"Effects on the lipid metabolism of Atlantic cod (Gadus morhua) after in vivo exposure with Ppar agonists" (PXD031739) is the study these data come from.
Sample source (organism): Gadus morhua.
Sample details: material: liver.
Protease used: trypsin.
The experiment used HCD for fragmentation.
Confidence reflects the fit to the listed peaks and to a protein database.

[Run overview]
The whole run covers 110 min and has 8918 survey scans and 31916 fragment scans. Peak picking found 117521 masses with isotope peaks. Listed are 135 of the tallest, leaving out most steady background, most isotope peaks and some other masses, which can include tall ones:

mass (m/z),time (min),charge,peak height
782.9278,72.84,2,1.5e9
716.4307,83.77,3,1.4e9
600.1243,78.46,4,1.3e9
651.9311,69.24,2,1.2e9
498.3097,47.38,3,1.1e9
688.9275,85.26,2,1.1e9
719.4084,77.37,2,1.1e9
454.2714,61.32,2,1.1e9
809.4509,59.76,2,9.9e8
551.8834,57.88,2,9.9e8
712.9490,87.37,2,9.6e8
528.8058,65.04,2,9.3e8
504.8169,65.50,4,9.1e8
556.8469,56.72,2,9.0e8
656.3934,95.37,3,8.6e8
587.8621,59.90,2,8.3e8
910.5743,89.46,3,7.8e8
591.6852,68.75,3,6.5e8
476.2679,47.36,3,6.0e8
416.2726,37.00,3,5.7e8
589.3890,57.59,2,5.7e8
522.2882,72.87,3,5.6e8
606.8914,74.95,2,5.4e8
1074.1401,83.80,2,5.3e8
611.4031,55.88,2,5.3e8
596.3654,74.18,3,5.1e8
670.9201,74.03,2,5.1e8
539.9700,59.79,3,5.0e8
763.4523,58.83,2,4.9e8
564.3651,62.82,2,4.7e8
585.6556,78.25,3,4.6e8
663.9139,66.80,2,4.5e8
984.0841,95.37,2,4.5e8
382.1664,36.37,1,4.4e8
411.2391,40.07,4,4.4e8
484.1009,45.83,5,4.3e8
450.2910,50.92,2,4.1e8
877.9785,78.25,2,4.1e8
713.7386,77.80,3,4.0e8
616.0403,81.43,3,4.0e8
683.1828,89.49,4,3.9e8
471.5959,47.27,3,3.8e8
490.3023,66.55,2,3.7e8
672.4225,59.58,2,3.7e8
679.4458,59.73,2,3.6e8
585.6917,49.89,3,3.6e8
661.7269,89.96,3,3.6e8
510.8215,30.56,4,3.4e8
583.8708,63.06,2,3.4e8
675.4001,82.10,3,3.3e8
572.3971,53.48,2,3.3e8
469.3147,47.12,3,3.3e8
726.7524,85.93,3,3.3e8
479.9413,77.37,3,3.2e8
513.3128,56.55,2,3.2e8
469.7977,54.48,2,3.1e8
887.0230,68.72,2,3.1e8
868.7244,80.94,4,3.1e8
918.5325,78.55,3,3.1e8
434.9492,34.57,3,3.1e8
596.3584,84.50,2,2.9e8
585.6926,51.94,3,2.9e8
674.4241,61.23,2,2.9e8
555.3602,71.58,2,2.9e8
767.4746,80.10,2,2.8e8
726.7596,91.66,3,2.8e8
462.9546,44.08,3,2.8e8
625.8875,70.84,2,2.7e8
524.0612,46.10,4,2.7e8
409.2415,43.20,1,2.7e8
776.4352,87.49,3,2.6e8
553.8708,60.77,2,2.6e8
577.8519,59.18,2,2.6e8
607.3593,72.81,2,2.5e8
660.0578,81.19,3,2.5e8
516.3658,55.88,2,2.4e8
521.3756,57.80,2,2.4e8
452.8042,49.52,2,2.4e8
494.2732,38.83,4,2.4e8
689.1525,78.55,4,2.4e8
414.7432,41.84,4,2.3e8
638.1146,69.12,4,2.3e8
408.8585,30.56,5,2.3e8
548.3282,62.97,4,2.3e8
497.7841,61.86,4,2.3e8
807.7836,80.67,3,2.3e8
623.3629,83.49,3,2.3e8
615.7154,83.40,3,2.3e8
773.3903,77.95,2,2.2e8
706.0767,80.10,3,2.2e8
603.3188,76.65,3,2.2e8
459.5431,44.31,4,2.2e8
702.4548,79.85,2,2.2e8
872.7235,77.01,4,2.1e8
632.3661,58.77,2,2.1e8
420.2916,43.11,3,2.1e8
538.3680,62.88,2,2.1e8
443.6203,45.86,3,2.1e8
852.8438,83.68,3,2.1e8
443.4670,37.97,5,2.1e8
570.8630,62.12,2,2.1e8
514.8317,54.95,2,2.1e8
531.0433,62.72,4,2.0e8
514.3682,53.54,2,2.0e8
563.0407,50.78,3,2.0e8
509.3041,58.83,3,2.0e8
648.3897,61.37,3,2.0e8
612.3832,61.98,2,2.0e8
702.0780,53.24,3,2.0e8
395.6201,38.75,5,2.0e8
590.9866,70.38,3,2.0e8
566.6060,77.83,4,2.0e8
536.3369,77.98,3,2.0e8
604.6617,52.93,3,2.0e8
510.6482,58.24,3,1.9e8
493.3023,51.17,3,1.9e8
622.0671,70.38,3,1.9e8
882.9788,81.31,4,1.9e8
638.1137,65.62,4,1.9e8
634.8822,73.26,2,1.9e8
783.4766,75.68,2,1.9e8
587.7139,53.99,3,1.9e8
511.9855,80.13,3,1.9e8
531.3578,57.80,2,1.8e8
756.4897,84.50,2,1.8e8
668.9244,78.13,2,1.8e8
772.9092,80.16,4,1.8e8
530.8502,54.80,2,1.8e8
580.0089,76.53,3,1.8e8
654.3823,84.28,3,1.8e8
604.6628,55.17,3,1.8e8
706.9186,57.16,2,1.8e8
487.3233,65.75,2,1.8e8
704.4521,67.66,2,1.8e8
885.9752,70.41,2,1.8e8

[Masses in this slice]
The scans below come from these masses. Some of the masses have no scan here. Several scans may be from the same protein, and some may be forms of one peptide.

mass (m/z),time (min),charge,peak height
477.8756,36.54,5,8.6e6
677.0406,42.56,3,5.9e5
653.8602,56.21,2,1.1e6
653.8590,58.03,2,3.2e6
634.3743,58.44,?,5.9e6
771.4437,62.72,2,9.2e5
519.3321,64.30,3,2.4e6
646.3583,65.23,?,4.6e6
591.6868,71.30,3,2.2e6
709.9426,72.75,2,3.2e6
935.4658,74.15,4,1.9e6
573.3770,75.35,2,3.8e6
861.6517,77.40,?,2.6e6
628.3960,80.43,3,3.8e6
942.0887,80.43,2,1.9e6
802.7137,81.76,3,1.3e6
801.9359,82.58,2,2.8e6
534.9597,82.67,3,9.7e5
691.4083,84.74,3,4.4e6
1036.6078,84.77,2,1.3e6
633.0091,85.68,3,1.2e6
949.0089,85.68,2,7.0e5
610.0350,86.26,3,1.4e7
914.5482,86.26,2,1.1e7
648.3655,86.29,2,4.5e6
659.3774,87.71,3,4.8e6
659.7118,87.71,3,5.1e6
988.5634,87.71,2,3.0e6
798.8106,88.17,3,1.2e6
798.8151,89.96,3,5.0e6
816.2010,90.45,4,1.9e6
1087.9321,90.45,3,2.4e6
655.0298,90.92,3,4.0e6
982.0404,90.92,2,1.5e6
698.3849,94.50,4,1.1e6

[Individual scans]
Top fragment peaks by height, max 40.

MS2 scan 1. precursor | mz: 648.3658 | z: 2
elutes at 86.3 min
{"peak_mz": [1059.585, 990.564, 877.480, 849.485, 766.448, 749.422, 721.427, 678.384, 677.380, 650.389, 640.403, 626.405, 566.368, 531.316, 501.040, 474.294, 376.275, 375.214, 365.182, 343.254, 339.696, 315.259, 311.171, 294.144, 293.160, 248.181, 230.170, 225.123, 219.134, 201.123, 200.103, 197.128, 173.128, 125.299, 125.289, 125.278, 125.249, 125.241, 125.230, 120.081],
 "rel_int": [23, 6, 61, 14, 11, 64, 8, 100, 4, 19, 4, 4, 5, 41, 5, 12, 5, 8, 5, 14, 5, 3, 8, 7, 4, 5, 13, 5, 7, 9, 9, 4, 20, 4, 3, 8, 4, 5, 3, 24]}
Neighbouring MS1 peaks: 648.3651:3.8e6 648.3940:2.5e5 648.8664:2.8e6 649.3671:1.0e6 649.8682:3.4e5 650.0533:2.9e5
Ion assignments:
219.13  y(2)
343.25  b(1)
474.29  b(2)
531.32  b(3)
678.38  b(4)
749.42  b(5)
877.48  b(6)
990.56  b(7)
201.12  y(2)-H2O
1059.59  b(8)-H2O
315.26  a(1)
650.39  a(4)
721.43  a(5)
849.49  a(6)
200.10  AQ internal
120.08  immonium F
230.17  cleaved tag
Peptide call: (+229.16)-LMGFAQLSIS
Certainty: 99%
Runners-up: none
From: Serine/threonine-protein kinase OSR1 (oxsr1b, A0A8C4ZYZ5)

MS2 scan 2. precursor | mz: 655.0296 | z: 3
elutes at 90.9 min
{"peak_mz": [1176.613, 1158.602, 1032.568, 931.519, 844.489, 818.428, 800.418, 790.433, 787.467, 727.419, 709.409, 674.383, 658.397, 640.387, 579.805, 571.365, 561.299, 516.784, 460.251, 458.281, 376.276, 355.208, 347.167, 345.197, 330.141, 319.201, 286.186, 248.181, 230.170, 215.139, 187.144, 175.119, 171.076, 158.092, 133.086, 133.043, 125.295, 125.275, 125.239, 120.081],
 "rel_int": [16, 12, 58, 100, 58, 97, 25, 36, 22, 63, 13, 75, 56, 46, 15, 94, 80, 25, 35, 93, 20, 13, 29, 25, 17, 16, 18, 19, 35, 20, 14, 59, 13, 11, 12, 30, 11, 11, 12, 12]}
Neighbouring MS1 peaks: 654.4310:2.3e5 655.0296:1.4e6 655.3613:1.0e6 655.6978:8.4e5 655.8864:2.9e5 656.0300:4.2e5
Ion assignments:
175.12  y(1)
347.17  y(3)
460.25  y(4)
561.30  y(5)
674.38  y(6)
787.47  y(7)
844.49  y(8)
516.78  y(10)++
345.20  b(1)
458.28  b(2)
571.37  b(3)
658.40  b(4)
818.43  b(5)
931.52  b(6)
1032.57  b(7)
1176.61  b(9)
158.09  y(1)-NH3
330.14  y(3)-NH3
640.39  b(4)-H2O
800.42  b(5)-H2O
1158.60  b(9)-H2O
790.43  a(5)
187.14  LT-CO internal
215.14  LT internal
133.04  immonium C(cam)
230.17  cleaved tag
Peptide call: (+229.16)-DLISC(+57.02)LTSGLLTIGDR
Certainty: 99%
Runners-up: none
From: ATP-citrate synthase (ACLY, A0A8C4YU37)

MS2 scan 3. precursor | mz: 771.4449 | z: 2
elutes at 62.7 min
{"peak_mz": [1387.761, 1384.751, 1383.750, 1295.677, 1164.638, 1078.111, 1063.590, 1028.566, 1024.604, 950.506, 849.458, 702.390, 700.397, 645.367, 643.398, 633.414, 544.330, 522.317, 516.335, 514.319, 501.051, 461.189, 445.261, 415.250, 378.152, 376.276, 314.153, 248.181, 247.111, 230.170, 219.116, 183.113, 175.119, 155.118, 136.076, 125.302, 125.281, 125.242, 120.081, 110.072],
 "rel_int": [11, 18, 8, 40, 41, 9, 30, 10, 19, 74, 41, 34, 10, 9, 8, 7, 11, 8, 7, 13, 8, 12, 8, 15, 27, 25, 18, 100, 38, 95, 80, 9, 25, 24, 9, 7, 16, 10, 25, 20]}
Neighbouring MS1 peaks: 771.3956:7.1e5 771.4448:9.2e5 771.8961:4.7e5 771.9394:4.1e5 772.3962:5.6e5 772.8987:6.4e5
Ion assignments:
175.12  y(1)
1028.57  y(9)
415.25  b(2)
514.32  b(3)
700.40  b(4)
230.17  cleaved tag
Peptide call: (+229.16)-GQVWINGVNLGR
Certainty: 60%
Runners-up: none
From: Beta-galactosidase (glb1, A0A8C5AFF1), if the peptide is right

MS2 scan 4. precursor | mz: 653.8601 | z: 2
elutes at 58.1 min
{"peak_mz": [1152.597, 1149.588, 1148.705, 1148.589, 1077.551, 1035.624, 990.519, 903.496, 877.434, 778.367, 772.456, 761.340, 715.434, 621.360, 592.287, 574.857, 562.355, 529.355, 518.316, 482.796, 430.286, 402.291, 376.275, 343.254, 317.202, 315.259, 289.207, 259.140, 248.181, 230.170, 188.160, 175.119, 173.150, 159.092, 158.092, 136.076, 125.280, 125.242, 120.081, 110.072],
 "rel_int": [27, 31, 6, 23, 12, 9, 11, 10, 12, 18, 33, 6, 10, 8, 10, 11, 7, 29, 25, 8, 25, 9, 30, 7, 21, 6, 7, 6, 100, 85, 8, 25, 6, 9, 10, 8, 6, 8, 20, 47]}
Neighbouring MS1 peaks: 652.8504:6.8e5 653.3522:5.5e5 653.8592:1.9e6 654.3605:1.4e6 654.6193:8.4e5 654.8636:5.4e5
Ion assignments:
175.12  y(1)
592.29  y(5)
778.37  y(6)
877.43  y(7)
990.52  y(8)
317.20  b(1)
430.29  b(2)
529.36  b(3)
715.43  b(4)
772.46  b(5)
903.50  b(6)
158.09  y(1)-NH3
259.14  y(2)-NH3
761.34  y(6)-NH3
289.21  a(1)
402.29  a(2)
159.09  immonium W
230.17  cleaved tag
Peptide call: (+229.16)-SLVWGMQTR
Certainty: 60%
Runners-up: (+229.16)-SIVWGMQTR [40%]
These differ only by I and L, which have the same mass.
From: ATP-citrate synthase (ACLY, A0A8C4YU37)

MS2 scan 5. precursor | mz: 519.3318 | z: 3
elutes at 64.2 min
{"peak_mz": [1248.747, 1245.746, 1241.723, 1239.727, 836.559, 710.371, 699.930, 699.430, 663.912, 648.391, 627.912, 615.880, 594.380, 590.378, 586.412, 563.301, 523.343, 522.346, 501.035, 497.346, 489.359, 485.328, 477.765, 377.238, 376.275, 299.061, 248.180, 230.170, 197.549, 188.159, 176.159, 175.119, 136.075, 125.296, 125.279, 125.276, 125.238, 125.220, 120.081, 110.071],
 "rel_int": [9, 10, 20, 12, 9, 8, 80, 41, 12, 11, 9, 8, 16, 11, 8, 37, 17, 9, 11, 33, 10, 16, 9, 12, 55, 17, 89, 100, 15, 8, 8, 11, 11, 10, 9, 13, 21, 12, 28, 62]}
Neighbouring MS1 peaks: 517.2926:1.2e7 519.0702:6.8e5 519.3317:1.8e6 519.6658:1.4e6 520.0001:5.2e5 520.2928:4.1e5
Ion assignments:
376.28  y(1)
497.35  y(4)++
590.38  y(6)++
377.24  b(1)
563.30  b(3)
710.37  b(4)
120.08  immonium F
230.17  cleaved tag
Peptide call: (+229.16)-FADFLK(+229.16)K(+229.16)
Certainty: 95%
Runners-up: none
From: Interferon-induced very large GTPase 1-like (LOC115529042, A0A8C5BCW9)

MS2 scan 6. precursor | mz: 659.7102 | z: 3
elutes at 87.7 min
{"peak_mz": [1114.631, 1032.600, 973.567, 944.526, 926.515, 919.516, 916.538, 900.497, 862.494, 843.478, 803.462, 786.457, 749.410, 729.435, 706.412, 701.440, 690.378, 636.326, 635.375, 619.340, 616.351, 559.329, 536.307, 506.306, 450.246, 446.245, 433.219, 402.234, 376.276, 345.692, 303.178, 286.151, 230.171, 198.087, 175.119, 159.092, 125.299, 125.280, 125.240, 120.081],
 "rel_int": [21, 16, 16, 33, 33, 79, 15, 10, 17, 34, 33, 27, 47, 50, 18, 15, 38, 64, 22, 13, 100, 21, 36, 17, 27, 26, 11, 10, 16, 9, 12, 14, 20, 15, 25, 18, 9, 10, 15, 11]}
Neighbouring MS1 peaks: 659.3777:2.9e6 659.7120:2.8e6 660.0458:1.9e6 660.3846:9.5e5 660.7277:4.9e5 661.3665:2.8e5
Ion assignments:
175.12  y(1)
303.18  y(2)
450.25  y(3)
636.33  y(4)
749.41  y(5)
862.49  y(6)
919.52  y(7)
1032.60  y(8)
446.25  b(2)
559.33  b(3)
616.35  b(4)
729.44  b(5)
786.46  b(6)
843.48  b(7)
944.53  b(8)
1114.63  b(10)
286.15  y(2)-NH3
433.22  y(3)-NH3
926.52  b(8)-H2O
701.44  a(5)
120.08  immonium F
159.09  immonium W
230.17  cleaved tag
Peptide call: (+229.16)-SELGLGGTLGLLWFQR at M+1
Certainty: 99%
Runners-up: none
From: ATP-citrate synthase (ACLY, A0A8C4YU37)

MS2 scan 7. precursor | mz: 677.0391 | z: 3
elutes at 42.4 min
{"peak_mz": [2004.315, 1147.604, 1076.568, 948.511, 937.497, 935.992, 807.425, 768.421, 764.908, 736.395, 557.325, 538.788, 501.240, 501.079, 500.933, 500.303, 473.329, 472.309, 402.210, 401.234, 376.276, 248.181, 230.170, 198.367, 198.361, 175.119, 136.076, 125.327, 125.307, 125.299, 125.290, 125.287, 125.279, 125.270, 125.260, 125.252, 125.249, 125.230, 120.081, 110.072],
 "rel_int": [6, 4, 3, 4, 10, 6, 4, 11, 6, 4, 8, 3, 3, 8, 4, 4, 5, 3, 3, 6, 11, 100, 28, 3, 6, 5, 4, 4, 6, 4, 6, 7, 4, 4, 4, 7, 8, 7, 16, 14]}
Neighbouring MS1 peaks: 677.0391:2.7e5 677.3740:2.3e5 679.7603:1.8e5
Ion assignments:
376.28  y(1)
473.33  y(2)
736.40  y(10)++
764.91  y(11)++
401.23  b(2)
500.30  b(3)
557.33  b(4)
472.31  a(3)
120.08  immonium F
136.08  immonium Y
230.17  cleaved tag
Peptide call: (+229.16)-GNVGLDFYTMLDPK(+229.16) at M+1
Certainty: 35%
Runners-up: none
From: a variant or close relative of Interferon-induced very large GTPase 1-like (LOC115529042, A0A8C5BCW9), if the peptide is right

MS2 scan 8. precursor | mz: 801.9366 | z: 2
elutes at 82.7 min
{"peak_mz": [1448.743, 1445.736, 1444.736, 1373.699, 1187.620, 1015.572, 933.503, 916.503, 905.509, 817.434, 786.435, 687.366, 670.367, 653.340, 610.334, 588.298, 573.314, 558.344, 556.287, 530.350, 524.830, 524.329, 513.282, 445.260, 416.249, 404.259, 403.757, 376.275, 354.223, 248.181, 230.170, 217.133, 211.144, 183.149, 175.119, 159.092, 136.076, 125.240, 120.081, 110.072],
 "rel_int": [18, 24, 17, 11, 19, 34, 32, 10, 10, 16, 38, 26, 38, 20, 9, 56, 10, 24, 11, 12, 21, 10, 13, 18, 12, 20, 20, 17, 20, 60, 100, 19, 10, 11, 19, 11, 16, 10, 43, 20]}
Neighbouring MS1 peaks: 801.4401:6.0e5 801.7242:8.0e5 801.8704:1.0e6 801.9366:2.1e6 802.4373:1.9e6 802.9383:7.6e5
Ion assignments:
175.12  y(1)
573.31  y(5)
670.37  y(6)
817.43  y(7)
916.50  y(8)
1015.57  y(9)
1187.62  y(11)
416.25  b(1)
588.30  b(3)
687.37  b(4)
786.44  b(5)
933.50  b(6)
556.29  y(5)-NH3
653.34  y(6)-NH3
905.51  a(6)
120.08  immonium F
159.09  immonium W
230.17  cleaved tag
Peptide call: (+229.16)-WGDVVFPPPFGR
Certainty: 99%
Runners-up: none
From: ATP-citrate synthase (ACLY, A0A8C4YU37)

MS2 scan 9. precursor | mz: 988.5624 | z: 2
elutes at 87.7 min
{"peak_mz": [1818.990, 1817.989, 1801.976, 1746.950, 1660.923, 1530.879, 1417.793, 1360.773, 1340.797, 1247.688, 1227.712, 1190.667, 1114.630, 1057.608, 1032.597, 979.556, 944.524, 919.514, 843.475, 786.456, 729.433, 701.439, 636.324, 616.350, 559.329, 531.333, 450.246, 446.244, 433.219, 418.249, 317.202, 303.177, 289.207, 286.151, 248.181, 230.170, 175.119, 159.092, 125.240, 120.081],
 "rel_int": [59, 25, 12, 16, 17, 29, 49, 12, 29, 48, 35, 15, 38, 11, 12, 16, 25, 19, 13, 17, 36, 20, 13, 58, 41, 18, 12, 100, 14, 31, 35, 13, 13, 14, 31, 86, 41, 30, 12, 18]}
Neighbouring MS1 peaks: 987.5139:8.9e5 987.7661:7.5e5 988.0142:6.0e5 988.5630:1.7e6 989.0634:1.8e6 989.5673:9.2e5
Ion assignments:
175.12  y(1)
303.18  y(2)
450.25  y(3)
636.32  y(4)
919.51  y(7)
1032.60  y(8)
1190.67  y(10)
1247.69  y(11)
1360.77  y(12)
1417.79  y(13)
1530.88  y(14)
317.20  b(1)
446.24  b(2)
559.33  b(3)
616.35  b(4)
729.43  b(5)
786.46  b(6)
843.48  b(7)
944.52  b(8)
1057.61  b(9)
1114.63  b(10)
1227.71  b(11)
1340.80  b(12)
286.15  y(2)-NH3
433.22  y(3)-NH3
289.21  a(1)
418.25  a(2)
531.33  a(3)
701.44  a(5)
979.56  precursor-H2O++
120.08  immonium F
159.09  immonium W
230.17  cleaved tag
Peptide call: (+229.16)-SELGLGGTLGLLWFQR
Certainty: 99%
Runners-up: none
From: ATP-citrate synthase (ACLY, A0A8C4YU37)

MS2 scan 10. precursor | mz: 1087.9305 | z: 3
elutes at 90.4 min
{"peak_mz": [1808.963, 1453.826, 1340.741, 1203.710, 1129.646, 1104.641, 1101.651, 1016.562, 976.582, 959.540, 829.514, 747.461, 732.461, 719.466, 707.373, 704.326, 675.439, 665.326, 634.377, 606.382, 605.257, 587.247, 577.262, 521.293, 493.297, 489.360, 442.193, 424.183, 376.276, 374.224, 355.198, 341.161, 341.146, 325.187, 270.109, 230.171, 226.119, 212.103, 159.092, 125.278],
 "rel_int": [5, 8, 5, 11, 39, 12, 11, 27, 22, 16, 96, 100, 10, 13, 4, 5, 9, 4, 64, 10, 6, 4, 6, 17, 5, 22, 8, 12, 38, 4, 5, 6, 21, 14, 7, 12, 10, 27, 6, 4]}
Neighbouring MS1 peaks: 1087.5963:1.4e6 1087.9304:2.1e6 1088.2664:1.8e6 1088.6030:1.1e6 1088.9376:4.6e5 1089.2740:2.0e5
Ion assignments:
376.28  y(1)
489.36  y(2)
675.44  y(3)
732.46  y(4)
829.51  y(5)
976.58  y(6)
1104.64  y(7)
1203.71  y(8)
374.22  b(2)
521.29  b(3)
634.38  b(4)
747.46  b(5)
959.54  b(7)
1016.56  b(8)
1129.65  b(9)
1340.74  b(11)
1453.83  b(12)
493.30  a(3)
606.38  a(4)
719.47  a(5)
1101.65  a(9)
212.10  PN internal
226.12  PQ internal
270.11  PDG internal
325.19  IPN internal
341.15  PQD internal
341.16  PGW internal
442.19  PQDT internal
605.26  PQDTY internal
665.33  PNLPQD internal
704.33  PQDTYV internal
159.09  immonium W
230.17  cleaved tag
Peptide call: (+229.16)-GSFLIPDGIPNLPQDTYVQFPGWIK(+229.16) at M+1
Certainty: 98%
Runners-up: none
From: Beta-galactosidase (glb1, A0A8C5AFF1)

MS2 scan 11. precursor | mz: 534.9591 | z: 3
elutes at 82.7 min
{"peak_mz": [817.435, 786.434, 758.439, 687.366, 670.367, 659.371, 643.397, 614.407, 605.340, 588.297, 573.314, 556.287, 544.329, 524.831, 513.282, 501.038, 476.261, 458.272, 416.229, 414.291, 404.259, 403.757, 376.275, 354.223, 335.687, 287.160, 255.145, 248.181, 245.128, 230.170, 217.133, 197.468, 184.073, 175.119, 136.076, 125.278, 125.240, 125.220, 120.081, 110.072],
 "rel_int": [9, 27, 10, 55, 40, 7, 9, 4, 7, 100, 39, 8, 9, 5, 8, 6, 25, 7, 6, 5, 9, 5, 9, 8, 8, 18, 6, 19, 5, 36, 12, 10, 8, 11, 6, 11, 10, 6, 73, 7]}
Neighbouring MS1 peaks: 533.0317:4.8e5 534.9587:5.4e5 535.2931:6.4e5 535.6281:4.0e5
Same neutral mass as scan 8, in a different charge state and at about the same time. The peaks in common include that scan's b(3), b(4), b(5), y(1), y(5), y(6) and y(7).
Ion assignments:
175.12  y(1)
476.26  y(4)
573.31  y(5)
287.16  y(5)++
670.37  y(6)
335.69  y(6)++
817.44  y(7)
588.30  b(3)
687.37  b(4)
786.43  b(5)
556.29  y(5)-NH3
659.37  a(4)
758.44  a(5)
217.13  FP-CO internal
245.13  FP internal
120.08  immonium F
230.17  cleaved tag
Peptide call: (+229.16)-WGDVVFPPPFGR
Certainty: 99%
Runners-up: none
From: ATP-citrate synthase (ACLY, A0A8C4YU37)

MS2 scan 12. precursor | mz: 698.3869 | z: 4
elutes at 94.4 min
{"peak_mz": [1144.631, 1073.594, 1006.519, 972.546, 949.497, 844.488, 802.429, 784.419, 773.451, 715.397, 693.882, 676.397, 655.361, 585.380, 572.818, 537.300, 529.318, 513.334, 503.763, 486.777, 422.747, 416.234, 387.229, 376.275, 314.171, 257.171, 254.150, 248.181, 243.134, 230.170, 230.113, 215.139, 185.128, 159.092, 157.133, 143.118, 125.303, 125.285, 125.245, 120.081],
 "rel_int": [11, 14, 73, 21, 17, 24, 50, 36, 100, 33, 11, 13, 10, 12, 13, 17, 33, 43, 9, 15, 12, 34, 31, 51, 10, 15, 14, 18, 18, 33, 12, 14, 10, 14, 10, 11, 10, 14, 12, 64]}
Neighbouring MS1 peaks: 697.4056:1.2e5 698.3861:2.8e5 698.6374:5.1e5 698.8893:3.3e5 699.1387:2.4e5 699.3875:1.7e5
Ion assignments:
376.28  y(1)
513.33  y(2)
257.17  y(2)++
676.40  y(3)
773.45  y(4)
387.23  y(4)++
844.49  y(5)
422.75  y(5)++
972.55  y(7)
486.78  y(7)++
1073.59  y(8)
537.30  y(8)++
1144.63  y(9)
572.82  y(9)++
693.88  y(11)++
416.23  b(2)
529.32  b(3)
715.40  b(4)
802.43  b(5)
949.50  b(6)
1006.52  b(7)
784.42  b(5)-H2O
157.13  AI-CO internal
185.13  AI internal
215.14  IT internal
230.11  ATG internal
243.13  IE internal
314.17  AIE internal
120.08  immonium F
159.09  immonium W
230.17  cleaved tag
Peptide call: (+229.16)-ADIWSFGITAIELATGAAPYHK(+229.16)
Certainty: 99%
Runners-up: none
From: Serine/threonine-protein kinase OSR1 (oxsr1b, A0A8C4ZYZ5)

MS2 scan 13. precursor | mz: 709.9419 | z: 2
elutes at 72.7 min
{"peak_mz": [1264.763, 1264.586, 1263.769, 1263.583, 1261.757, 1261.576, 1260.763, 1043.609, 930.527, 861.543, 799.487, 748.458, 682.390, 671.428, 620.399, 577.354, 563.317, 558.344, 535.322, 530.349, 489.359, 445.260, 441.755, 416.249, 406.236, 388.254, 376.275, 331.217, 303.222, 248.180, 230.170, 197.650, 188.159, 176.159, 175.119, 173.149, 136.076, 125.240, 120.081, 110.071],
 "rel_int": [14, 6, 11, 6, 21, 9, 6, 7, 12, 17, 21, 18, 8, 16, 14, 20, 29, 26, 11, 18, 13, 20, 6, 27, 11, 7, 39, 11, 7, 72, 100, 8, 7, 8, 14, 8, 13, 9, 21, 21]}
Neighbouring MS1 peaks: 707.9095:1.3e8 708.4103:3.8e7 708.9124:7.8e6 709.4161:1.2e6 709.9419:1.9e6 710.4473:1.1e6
Ion assignments:
376.28  y(1)
489.36  y(2)
620.40  y(3)
748.46  y(4)
861.54  y(5)
331.22  b(1)
445.26  b(2)
558.34  b(3)
671.43  b(4)
799.49  b(5)
930.53  b(6)
1043.61  b(7)
303.22  a(1)
530.35  a(3)
230.17  cleaved tag
Peptide call: (+229.16)-TNIIQMLK(+229.16)
Certainty: 99%
Runners-up: none
From: Interferon-induced very large GTPase 1-like (LOC115529042, A0A8C5BCW9)

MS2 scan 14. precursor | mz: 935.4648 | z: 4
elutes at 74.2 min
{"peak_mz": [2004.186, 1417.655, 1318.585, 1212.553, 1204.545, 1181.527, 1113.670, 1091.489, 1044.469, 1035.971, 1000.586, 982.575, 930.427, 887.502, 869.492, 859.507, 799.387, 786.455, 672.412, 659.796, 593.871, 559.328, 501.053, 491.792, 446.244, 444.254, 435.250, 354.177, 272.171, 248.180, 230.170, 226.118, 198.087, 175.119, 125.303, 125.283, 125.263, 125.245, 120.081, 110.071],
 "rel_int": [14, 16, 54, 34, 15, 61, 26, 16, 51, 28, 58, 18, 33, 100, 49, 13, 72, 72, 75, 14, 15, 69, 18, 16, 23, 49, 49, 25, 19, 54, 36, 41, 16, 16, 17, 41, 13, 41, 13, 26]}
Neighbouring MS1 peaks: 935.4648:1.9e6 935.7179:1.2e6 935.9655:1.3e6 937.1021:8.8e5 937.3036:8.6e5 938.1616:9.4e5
Ion assignments:
175.12  y(1)
272.17  y(2)
799.39  y(7)
930.43  y(8)
1044.47  y(9)
1181.53  y(10)
1318.59  y(11)
659.80  y(11)++
1417.66  y(12)
1035.97  y(17)++
1212.55  y(20)++
446.24  b(2)
559.33  b(3)
672.41  b(4)
786.46  b(5)
887.50  b(6)
1000.59  b(7)
1113.67  b(8)
1091.49  y(18)-NH3++
869.49  b(6)-H2O
982.58  b(7)-H2O
859.51  a(6)
226.12  PQ internal
354.18  PQQ internal
110.07  immonium H
120.08  immonium F
230.17  cleaved tag
Peptide call: (+229.16)-SEILNTLLSNPQQYQNTFVHHNMPC(+57.02)GNVPR at M+1
Certainty: 50%
Runners-up: (+229.16)-SEILNTLLSN(+0.98)PQQYQNTFVHHNMPC(+57.02)GNVPR [45%]
Deamidation and a 13C precursor both add about 1 Da.
From: Interferon-induced very large GTPase 1-like (LOC115529042, A0A8C5BCW9)

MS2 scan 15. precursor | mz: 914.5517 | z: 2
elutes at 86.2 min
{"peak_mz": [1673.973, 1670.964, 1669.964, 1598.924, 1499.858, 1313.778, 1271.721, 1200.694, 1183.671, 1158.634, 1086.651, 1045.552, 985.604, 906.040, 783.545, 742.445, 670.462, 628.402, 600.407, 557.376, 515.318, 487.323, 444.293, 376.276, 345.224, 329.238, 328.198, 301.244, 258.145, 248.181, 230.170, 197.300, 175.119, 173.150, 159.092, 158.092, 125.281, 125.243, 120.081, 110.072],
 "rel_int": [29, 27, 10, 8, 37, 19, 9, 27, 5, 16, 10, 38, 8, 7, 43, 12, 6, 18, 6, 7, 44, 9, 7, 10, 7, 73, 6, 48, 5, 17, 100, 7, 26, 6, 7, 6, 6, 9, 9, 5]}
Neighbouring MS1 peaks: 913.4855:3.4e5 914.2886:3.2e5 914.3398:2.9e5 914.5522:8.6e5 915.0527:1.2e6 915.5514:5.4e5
Ion assignments:
175.12  y(1)
345.22  y(3)
444.29  y(4)
557.38  y(5)
670.46  y(6)
783.55  y(7)
985.60  y(9)
1086.65  y(10)
1200.69  y(11)
1313.78  y(12)
1499.86  y(13)
329.24  b(1)
515.32  b(2)
628.40  b(3)
742.45  b(4)
1045.55  b(7)
1158.63  b(8)
1271.72  b(9)
158.09  y(1)-NH3
328.20  y(3)-NH3
1183.67  y(11)-NH3
301.24  a(1)
487.32  a(2)
600.41  a(3)
906.04  precursor-NH3++
159.09  immonium W
230.17  cleaved tag
Peptide call: (+229.16)-VWINTSDIILVGLR
Certainty: 99%
Runners-up: none
From: Eukaryotic translation initiation factor 4C (A0A8C5AJ66)

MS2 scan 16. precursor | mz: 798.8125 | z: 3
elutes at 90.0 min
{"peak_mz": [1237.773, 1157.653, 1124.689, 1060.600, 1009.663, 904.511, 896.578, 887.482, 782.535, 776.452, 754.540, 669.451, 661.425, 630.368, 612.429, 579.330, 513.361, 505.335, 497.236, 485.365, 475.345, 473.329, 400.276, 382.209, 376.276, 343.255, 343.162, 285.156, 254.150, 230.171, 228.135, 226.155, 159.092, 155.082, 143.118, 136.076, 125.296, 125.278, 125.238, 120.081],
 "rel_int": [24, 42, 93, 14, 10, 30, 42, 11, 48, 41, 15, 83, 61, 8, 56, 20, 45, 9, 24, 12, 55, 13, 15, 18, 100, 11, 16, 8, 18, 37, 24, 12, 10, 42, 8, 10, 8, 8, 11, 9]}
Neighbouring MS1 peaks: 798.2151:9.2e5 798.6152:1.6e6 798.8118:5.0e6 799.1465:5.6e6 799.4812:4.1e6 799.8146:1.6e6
Ion assignments:
376.28  y(1)
475.35  y(2)
661.43  y(3)
776.45  y(4)
904.51  y(5)
1060.60  y(7)
1157.65  y(8)
579.33  y(8)++
343.26  b(1)
400.28  b(2)
513.36  b(3)
612.43  b(4)
669.45  b(5)
782.54  b(6)
896.58  b(7)
1009.66  b(8)
1124.69  b(9)
1237.77  b(10)
887.48  y(5)-NH3
485.37  a(3)
754.54  a(6)
155.08  PG internal
228.14  IN internal
254.15  PGV internal
285.16  GIN internal
343.16  NLD internal
382.21  PGVQ internal
497.24  PGVQD internal
159.09  immonium W
230.17  cleaved tag
Peptide call: (+229.16)-LGLVGINLDLPGVQDWVK(+229.16)
Certainty: 99%
Runners-up: none
From: a variant or close relative of ATP-citrate synthase (ACLY, A0A8C4YU37)

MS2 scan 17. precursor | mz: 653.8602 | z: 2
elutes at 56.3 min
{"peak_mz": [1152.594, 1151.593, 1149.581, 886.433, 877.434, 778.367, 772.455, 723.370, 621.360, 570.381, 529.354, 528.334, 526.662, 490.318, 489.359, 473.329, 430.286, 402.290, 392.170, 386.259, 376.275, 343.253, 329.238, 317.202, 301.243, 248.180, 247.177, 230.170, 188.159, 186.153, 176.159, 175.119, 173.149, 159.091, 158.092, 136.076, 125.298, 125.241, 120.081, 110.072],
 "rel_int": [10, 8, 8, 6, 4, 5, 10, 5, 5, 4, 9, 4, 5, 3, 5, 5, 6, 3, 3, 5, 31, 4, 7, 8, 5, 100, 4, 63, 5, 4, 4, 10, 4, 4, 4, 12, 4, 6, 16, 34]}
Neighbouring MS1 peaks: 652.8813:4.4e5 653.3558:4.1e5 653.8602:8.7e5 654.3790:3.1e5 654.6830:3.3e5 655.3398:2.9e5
Ion assignments:
175.12  y(1)
778.37  y(6)
877.43  y(7)
317.20  b(1)
430.29  b(2)
529.35  b(3)
772.46  b(5)
158.09  y(1)-NH3
402.29  a(2)
159.09  immonium W
230.17  cleaved tag
Peptide call: (+229.16)-SLVWGMQTR
Certainty: 55%
Runners-up: (+229.16)-SIVWGMQTR [35%]
These differ only by I and L, which have the same mass.
From: ATP-citrate synthase (ACLY, A0A8C4YU37)

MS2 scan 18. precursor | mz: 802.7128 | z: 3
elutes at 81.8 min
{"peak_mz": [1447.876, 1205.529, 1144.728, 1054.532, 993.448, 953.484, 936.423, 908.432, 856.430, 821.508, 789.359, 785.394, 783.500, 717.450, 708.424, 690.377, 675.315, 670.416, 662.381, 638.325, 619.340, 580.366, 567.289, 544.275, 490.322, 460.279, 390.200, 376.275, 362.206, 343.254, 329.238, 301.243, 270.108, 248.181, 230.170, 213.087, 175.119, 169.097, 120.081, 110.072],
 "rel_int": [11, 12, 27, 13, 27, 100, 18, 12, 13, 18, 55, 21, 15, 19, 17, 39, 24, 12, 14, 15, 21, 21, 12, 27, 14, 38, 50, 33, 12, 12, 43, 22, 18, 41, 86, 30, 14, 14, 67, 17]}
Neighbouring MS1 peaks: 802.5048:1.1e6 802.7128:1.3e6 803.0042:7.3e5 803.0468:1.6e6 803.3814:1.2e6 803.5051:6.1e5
Ion assignments:
175.12  y(1)
567.29  y(5)
638.33  y(6)
785.39  y(7)
856.43  y(8)
953.48  y(9)
1054.53  y(10)
390.20  b(1)
544.28  b(3)
675.32  b(4)
789.36  b(5)
936.42  b(6)
993.45  b(7)
1205.53  b(9)
362.21  a(1)
908.43  a(6)
169.10  PA internal
213.09  PD internal
270.11  GPD internal
120.08  immonium F
230.17  cleaved tag
Peptide call: (+229.16)-C(+57.02)PGMNFGPDFTPAFATFSGR
Certainty: 99%
Runners-up: none
From: Eukaryotic translation initiation factor 4 gamma 1 (A0A8C5CE09)

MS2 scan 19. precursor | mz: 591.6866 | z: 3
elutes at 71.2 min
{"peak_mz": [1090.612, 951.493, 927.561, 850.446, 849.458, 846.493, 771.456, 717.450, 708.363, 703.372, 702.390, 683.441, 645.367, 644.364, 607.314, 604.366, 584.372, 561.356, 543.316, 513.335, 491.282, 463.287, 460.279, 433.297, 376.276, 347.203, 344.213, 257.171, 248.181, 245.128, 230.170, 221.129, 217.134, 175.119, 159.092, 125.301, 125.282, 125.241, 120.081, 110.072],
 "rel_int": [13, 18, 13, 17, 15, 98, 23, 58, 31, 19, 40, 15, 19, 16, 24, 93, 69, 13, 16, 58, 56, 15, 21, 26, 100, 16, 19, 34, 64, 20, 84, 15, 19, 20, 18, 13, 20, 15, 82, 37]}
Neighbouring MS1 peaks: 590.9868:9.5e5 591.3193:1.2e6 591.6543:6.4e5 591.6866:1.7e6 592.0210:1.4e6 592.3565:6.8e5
Ion assignments:
376.28  y(1)
513.34  y(2)
257.17  y(2)++
584.37  y(3)
683.44  y(4)
927.56  y(6)
344.21  b(1)
491.28  b(2)
604.37  b(3)
717.45  b(4)
846.49  b(5)
1090.61  b(7)
463.29  a(2)
217.13  PF-CO internal
245.13  PF internal
110.07  immonium H
120.08  immonium F
230.17  cleaved tag
Peptide call: (+229.16)-NFLIEPFVAHK(+229.16)
Certainty: 99%
Runners-up: none
From: ATP-citrate synthase (ACLY, A0A8C4YU37)
Likely interfering peptide: (+229.16)-M(+15.99)VMTLTFGGIQATR, 3+, precursor 590.99. Ions: y(1) 175.12, y(3) 347.20, b(3) 607.31, y(6) 645.37, y(7) 702.39, b(4) 708.36, y(8) 849.46

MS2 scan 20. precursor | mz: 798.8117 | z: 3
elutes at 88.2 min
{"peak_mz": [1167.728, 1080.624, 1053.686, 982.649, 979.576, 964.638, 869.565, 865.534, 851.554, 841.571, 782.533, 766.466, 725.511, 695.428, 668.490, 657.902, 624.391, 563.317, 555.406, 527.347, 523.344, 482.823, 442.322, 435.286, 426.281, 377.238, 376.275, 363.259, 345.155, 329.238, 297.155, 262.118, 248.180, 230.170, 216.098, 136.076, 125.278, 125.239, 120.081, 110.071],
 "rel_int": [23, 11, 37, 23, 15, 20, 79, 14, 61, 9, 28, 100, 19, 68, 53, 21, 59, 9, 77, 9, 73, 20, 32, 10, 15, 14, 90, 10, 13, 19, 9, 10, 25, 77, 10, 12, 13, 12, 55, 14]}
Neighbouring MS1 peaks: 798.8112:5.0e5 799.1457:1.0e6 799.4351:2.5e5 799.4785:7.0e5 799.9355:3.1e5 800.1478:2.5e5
Ion assignments:
376.28  y(1)
523.34  y(2)
624.39  y(3)
695.43  y(4)
766.47  y(5)
865.53  y(6)
979.58  y(7)
1080.62  y(8)
329.24  b(1)
442.32  b(2)
555.41  b(3)
668.49  b(4)
725.51  b(5)
782.53  b(6)
869.57  b(7)
982.65  b(8)
1053.69  b(9)
1167.73  b(10)
851.55  b(7)-H2O
964.64  b(8)-H2O
841.57  a(7)
216.10  TN internal
262.12  NF internal
120.08  immonium F
230.17  cleaved tag
Peptide call: (+229.16)-VLIIGGSIANFTNVAATFK(+229.16)
Certainty: 99%
Runners-up: none
From: ATP-citrate synthase (ACLY, A0A8C4YU37)

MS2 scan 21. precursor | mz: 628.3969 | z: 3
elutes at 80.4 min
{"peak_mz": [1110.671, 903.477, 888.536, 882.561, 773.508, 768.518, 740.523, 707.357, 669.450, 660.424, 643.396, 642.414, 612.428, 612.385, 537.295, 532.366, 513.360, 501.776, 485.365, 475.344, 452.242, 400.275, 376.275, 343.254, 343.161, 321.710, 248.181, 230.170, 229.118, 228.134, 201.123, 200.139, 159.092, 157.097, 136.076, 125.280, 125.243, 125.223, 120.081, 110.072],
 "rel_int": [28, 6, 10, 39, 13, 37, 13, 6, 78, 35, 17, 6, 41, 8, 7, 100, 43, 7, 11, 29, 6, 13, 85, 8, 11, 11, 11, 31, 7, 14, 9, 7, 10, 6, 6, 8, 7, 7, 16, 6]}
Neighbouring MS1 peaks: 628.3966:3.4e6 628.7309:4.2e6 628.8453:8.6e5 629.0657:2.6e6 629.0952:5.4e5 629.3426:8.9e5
Ion assignments:
376.28  y(1)
475.34  y(2)
532.37  y(3)
660.42  y(4)
773.51  y(5)
888.54  y(6)
343.25  b(1)
400.28  b(2)
513.36  b(3)
612.43  b(4)
669.45  b(5)
768.52  b(6)
882.56  b(7)
1110.67  b(9)
642.41  y(4)-H2O
643.40  y(4)-NH3
485.37  a(3)
740.52  a(6)
157.10  VG internal
200.14  NL-CO internal
201.12  LD-CO internal
228.13  NL internal
229.12  LD internal
343.16  NLD internal
230.17  cleaved tag
Peptide call: (+229.16)-LGLVGVNLDLQGVK(+229.16)
Certainty: 99%
Runners-up: none
From: ATP-citrate synthase (ACLY, A0A8C4YU37)

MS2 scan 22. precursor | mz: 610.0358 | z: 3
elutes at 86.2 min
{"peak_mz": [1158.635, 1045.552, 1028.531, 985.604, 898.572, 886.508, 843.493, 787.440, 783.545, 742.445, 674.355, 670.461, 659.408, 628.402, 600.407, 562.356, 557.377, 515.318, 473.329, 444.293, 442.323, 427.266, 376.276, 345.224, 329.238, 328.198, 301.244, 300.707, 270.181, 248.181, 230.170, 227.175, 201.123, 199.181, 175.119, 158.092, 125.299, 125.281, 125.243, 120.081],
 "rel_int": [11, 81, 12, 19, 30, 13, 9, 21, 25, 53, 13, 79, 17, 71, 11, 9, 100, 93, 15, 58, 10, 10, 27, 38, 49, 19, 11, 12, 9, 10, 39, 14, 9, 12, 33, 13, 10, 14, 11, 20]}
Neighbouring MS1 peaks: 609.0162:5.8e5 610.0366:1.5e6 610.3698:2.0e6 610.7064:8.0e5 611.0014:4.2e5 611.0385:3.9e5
The same neutral mass as scan 15, at another charge and at about the same time. Shared peaks include scan 15's b(8), y(1), y(3), y(4), y(5), y(6), y(7) and y(9).
Ion assignments:
175.12  y(1)
345.22  y(3)
444.29  y(4)
557.38  y(5)
670.46  y(6)
783.55  y(7)
898.57  y(8)
985.60  y(9)
329.24  b(1)
515.32  b(2)
628.40  b(3)
742.45  b(4)
843.49  b(5)
1045.55  b(7)
1158.64  b(8)
158.09  y(1)-NH3
328.20  y(3)-NH3
427.27  y(4)-NH3
1028.53  b(7)-NH3
301.24  a(1)
600.41  a(3)
199.18  II-CO internal
227.18  II internal
270.18  LVG internal
230.17  cleaved tag
Peptide call: (+229.16)-VWINTSDIILVGLR
Certainty: 99%
Runners-up: none
From: Eukaryotic translation initiation factor 4C (A0A8C5AJ66)

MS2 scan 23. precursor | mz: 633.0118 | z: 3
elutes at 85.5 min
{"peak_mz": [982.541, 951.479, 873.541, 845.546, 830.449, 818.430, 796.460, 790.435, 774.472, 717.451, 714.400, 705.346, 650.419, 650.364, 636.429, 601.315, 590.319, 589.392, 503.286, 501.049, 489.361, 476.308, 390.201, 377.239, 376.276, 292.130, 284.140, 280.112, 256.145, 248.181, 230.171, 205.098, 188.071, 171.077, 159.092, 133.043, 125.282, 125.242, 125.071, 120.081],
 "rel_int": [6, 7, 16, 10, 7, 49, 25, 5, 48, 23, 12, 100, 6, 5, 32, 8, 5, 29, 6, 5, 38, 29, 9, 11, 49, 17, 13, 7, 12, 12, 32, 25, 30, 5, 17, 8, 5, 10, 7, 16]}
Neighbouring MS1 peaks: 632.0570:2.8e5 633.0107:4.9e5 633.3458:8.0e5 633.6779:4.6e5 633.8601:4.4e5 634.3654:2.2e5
Ion assignments:
376.28  y(1)
489.36  y(2)
636.43  y(3)
796.46  y(4)
982.54  y(5)
390.20  b(1)
503.29  b(2)
590.32  b(3)
705.35  b(4)
818.43  b(5)
790.44  a(5)
256.15  PW-CO internal
284.14  PW internal
120.08  immonium F
133.04  immonium C(cam)
159.09  immonium W
230.17  cleaved tag
Peptide call: (+229.16)-C(+57.02)LSDLPWC(+57.02)FLK(+229.16)
Certainty: 99%
Runners-up: none
From: Interferon-induced very large GTPase 1-like (LOC115529042, A0A8C5BCW9)

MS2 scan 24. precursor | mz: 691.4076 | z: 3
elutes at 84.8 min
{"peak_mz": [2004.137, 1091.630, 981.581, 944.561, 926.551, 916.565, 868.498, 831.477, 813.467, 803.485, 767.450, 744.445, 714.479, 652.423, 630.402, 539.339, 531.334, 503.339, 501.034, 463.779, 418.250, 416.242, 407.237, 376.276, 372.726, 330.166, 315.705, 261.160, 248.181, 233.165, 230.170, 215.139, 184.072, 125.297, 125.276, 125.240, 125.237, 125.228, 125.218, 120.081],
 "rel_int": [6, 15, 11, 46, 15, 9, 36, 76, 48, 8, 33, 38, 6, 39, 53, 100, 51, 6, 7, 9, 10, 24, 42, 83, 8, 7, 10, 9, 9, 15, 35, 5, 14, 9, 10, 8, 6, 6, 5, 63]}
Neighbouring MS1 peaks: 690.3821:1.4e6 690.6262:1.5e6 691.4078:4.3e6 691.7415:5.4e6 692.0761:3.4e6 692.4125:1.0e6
Ion assignments:
376.28  y(1)
539.34  y(2)
652.42  y(3)
767.45  y(4)
868.50  y(5)
981.58  y(6)
418.25  b(2)
531.33  b(3)
630.40  b(4)
744.45  b(5)
831.48  b(6)
944.56  b(7)
1091.63  b(8)
813.47  b(6)-H2O
926.55  b(7)-H2O
503.34  a(3)
803.49  a(6)
916.57  a(7)
215.14  TL internal
233.17  LF-CO internal
261.16  LF internal
330.17  LTD internal
120.08  immonium F
230.17  cleaved tag
Peptide call: (+229.16)-STLVNSLFLTDLYK(+229.16)
Certainty: 99%
Runners-up: none
From: Septin-type G domain-containing protein (A0A8C5FXR4)

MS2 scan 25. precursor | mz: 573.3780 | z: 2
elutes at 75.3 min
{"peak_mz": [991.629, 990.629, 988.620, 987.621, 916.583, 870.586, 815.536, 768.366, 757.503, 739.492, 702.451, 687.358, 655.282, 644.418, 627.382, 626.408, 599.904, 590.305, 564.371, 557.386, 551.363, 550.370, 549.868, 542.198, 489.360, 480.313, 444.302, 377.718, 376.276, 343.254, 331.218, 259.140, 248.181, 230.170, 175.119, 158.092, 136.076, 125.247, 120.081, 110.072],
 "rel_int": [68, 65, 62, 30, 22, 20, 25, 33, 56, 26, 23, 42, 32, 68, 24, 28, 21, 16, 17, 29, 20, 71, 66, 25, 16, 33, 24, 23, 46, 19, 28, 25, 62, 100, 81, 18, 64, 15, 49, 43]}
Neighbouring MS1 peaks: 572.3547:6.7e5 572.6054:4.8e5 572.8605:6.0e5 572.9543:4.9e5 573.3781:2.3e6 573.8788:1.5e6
Ion assignments:
175.12  y(1)
702.45  y(6)
815.54  y(7)
331.22  b(1)
444.30  b(2)
557.39  b(3)
644.42  b(4)
757.50  b(5)
870.59  b(6)
158.09  y(1)-NH3
259.14  y(2)-NH3
626.41  b(4)-H2O
739.49  b(5)-H2O
564.37  precursor-H2O++
230.17  cleaved tag
Peptide call: (+229.16)-TILSLITR
Certainty: 99%
Runners-up: none
From: a variant or close relative of ATP-citrate synthase (ACLY, A0A8C4YU37)

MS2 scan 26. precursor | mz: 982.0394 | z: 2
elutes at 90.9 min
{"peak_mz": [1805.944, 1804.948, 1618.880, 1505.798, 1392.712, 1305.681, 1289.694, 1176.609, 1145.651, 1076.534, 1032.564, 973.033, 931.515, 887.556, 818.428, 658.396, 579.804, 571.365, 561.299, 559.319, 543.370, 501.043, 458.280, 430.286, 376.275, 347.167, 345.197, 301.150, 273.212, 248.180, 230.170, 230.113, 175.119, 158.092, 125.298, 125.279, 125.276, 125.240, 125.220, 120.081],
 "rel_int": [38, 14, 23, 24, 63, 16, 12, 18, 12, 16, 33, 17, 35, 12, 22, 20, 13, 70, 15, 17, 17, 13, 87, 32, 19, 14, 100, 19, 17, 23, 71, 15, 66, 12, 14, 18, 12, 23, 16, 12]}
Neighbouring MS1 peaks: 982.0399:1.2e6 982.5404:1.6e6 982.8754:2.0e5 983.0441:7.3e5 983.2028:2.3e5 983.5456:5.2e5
The same neutral mass as scan 2, at another charge and at about the same time. Recurring here: scan 2's b(4), b(5), b(6), b(7), b(9), y(1), y(3) and y(5).
Ion assignments:
175.12  y(1)
347.17  y(3)
561.30  y(5)
1145.65  y(11)
1305.68  y(12)
1392.71  y(13)
1505.80  y(14)
1618.88  y(15)
345.20  b(1)
458.28  b(2)
571.37  b(3)
658.40  b(4)
818.43  b(5)
931.52  b(6)
1032.56  b(7)
1176.61  b(9)
1289.69  b(10)
158.09  y(1)-NH3
430.29  a(2)
543.37  a(3)
973.03  precursor-H2O++
230.17  cleaved tag
Peptide call: (+229.16)-DLISC(+57.02)LTSGLLTIGDR
Certainty: 99%
Runners-up: none
From: ATP-citrate synthase (ACLY, A0A8C4YU37)

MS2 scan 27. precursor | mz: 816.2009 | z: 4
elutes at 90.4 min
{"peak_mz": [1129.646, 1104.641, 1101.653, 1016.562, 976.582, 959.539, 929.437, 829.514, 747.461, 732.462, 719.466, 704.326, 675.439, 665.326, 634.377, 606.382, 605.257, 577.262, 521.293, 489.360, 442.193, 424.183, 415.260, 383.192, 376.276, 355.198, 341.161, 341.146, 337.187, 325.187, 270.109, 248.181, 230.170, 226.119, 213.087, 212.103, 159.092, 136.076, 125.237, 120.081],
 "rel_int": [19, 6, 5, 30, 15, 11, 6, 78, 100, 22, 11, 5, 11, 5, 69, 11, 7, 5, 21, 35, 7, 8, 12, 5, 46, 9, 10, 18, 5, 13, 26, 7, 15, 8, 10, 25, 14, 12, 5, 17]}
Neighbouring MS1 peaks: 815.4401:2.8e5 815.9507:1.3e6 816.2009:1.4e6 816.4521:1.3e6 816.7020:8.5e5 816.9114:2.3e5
Ion assignments:
376.28  y(1)
489.36  y(2)
675.44  y(3)
732.46  y(4)
829.51  y(5)
415.26  y(5)++
976.58  y(6)
1104.64  y(7)
521.29  b(3)
634.38  b(4)
747.46  b(5)
959.54  b(7)
1016.56  b(8)
1129.65  b(9)
606.38  a(4)
719.47  a(5)
1101.65  a(9)
212.10  PN internal
213.09  PD internal
226.12  PQ internal
270.11  PDG internal
325.19  IPN internal
341.15  PQD internal
341.16  PGW internal
383.19  IPDG internal
442.19  PQDT internal
605.26  PQDTY internal
665.33  PNLPQD internal
704.33  PQDTYV internal
120.08  immonium F
136.08  immonium Y
159.09  immonium W
230.17  cleaved tag
Peptide call: (+229.16)-GSFLIPDGIPNLPQDTYVQFPGWIK(+229.16) at M+1
Certainty: 95%
Runners-up: none
From: Beta-galactosidase (glb1, A0A8C5AFF1)

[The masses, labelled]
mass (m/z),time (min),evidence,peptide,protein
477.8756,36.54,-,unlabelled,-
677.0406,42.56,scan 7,(+229.16)-GNVGLDFYTMLDPK(+229.16) at M+1 (only a guess),"a variant or close relative of Interferon-induced very large GTPase 1-like (A0A8C5BCW9), if the peptide is right"
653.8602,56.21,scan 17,(+229.16)-SLVWGMQTR (I or L uncertain),ACLY
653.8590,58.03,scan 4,(+229.16)-SLVWGMQTR (I or L uncertain),ACLY
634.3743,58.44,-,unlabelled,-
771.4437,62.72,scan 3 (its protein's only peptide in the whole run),(+229.16)-GQVWINGVNLGR (uncertain),"glb1, if the peptide is right (rests on one peptide)"
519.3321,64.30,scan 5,(+229.16)-FADFLK(+229.16)K(+229.16),Interferon-induced very large GTPase 1-like (A0A8C5BCW9)
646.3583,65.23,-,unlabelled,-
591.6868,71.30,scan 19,(+229.16)-NFLIEPFVAHK(+229.16),ACLY
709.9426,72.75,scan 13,(+229.16)-TNIIQMLK(+229.16),Interferon-induced very large GTPase 1-like (A0A8C5BCW9)
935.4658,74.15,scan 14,(+229.16)-SEILNTLLSNPQQYQNTFVHHNMPC(+57.02)GNVPR at M+1 (uncertain),Interferon-induced very large GTPase 1-like (A0A8C5BCW9)
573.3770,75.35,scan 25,(+229.16)-TILSLITR,a variant or close relative of ACLY
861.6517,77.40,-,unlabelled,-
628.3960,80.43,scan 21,(+229.16)-LGLVGVNLDLQGVK(+229.16),ACLY
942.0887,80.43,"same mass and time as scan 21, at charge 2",(+229.16)-LGLVGVNLDLQGVK(+229.16),ACLY
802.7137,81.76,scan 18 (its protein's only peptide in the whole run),(+229.16)-C(+57.02)PGMNFGPDFTPAFATFSGR,Eukaryotic translation initiation factor 4 gamma 1 (A0A8C5CE09) (rests on one peptide)
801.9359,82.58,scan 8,(+229.16)-WGDVVFPPPFGR,ACLY
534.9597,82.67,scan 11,(+229.16)-WGDVVFPPPFGR,ACLY
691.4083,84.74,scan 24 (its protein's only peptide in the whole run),(+229.16)-STLVNSLFLTDLYK(+229.16),Septin-type G domain-containing protein (A0A8C5FXR4) (rests on one peptide)
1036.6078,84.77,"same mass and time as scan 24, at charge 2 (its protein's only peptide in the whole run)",(+229.16)-STLVNSLFLTDLYK(+229.16),Septin-type G domain-containing protein (A0A8C5FXR4) (rests on one peptide)
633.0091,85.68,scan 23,(+229.16)-C(+57.02)LSDLPWC(+57.02)FLK(+229.16),Interferon-induced very large GTPase 1-like (A0A8C5BCW9)
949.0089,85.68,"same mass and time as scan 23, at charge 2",(+229.16)-C(+57.02)LSDLPWC(+57.02)FLK(+229.16),Interferon-induced very large GTPase 1-like (A0A8C5BCW9)
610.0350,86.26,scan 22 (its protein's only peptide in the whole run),(+229.16)-VWINTSDIILVGLR,Eukaryotic translation initiation factor 4C (A0A8C5AJ66) (rests on one peptide)
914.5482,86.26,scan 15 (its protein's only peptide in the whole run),(+229.16)-VWINTSDIILVGLR,Eukaryotic translation initiation factor 4C (A0A8C5AJ66) (rests on one peptide)
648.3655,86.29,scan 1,(+229.16)-LMGFAQLSIS,oxsr1b
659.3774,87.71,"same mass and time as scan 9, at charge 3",(+229.16)-SELGLGGTLGLLWFQR,ACLY
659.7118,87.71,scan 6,(+229.16)-SELGLGGTLGLLWFQR at M+1,ACLY
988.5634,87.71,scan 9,(+229.16)-SELGLGGTLGLLWFQR,ACLY
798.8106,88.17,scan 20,(+229.16)-VLIIGGSIANFTNVAATFK(+229.16),ACLY
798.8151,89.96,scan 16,(+229.16)-LGLVGINLDLPGVQDWVK(+229.16),a variant or close relative of ACLY
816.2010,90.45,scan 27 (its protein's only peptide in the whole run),(+229.16)-GSFLIPDGIPNLPQDTYVQFPGWIK(+229.16) at M+1,glb1 (rests on one peptide)
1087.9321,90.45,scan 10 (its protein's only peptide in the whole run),(+229.16)-GSFLIPDGIPNLPQDTYVQFPGWIK(+229.16) at M+1,glb1 (rests on one peptide)
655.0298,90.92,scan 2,(+229.16)-DLISC(+57.02)LTSGLLTIGDR,ACLY
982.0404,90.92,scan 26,(+229.16)-DLISC(+57.02)LTSGLLTIGDR,ACLY
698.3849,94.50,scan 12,(+229.16)-ADIWSFGITAIELATGAAPYHK(+229.16),oxsr1b

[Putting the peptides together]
- Scans 1 and 12: 2 peptides of Serine/threonine-protein kinase OSR1 (oxsr1b, A0A8C4ZYZ5). These scans cover residues 208-229 and 549-558 of its 558 residues.
- Scans 2, 4, 6, 8, 9, 11, 16, 17, 19, 20, 21, 25 and 26: 9 peptides of ATP-citrate synthase (ACLY, A0A8C4YU37) or of its close relatives.
- Scans 5, 13, 14 and 23: 4 peptides of Interferon-induced very large GTPase 1-like (LOC115529042, A0A8C5BCW9). These scans cover residues 226-236, 377-406, 1002-1009 and 1552-1558 of its 1736 residues. Scan 7 may belong here too.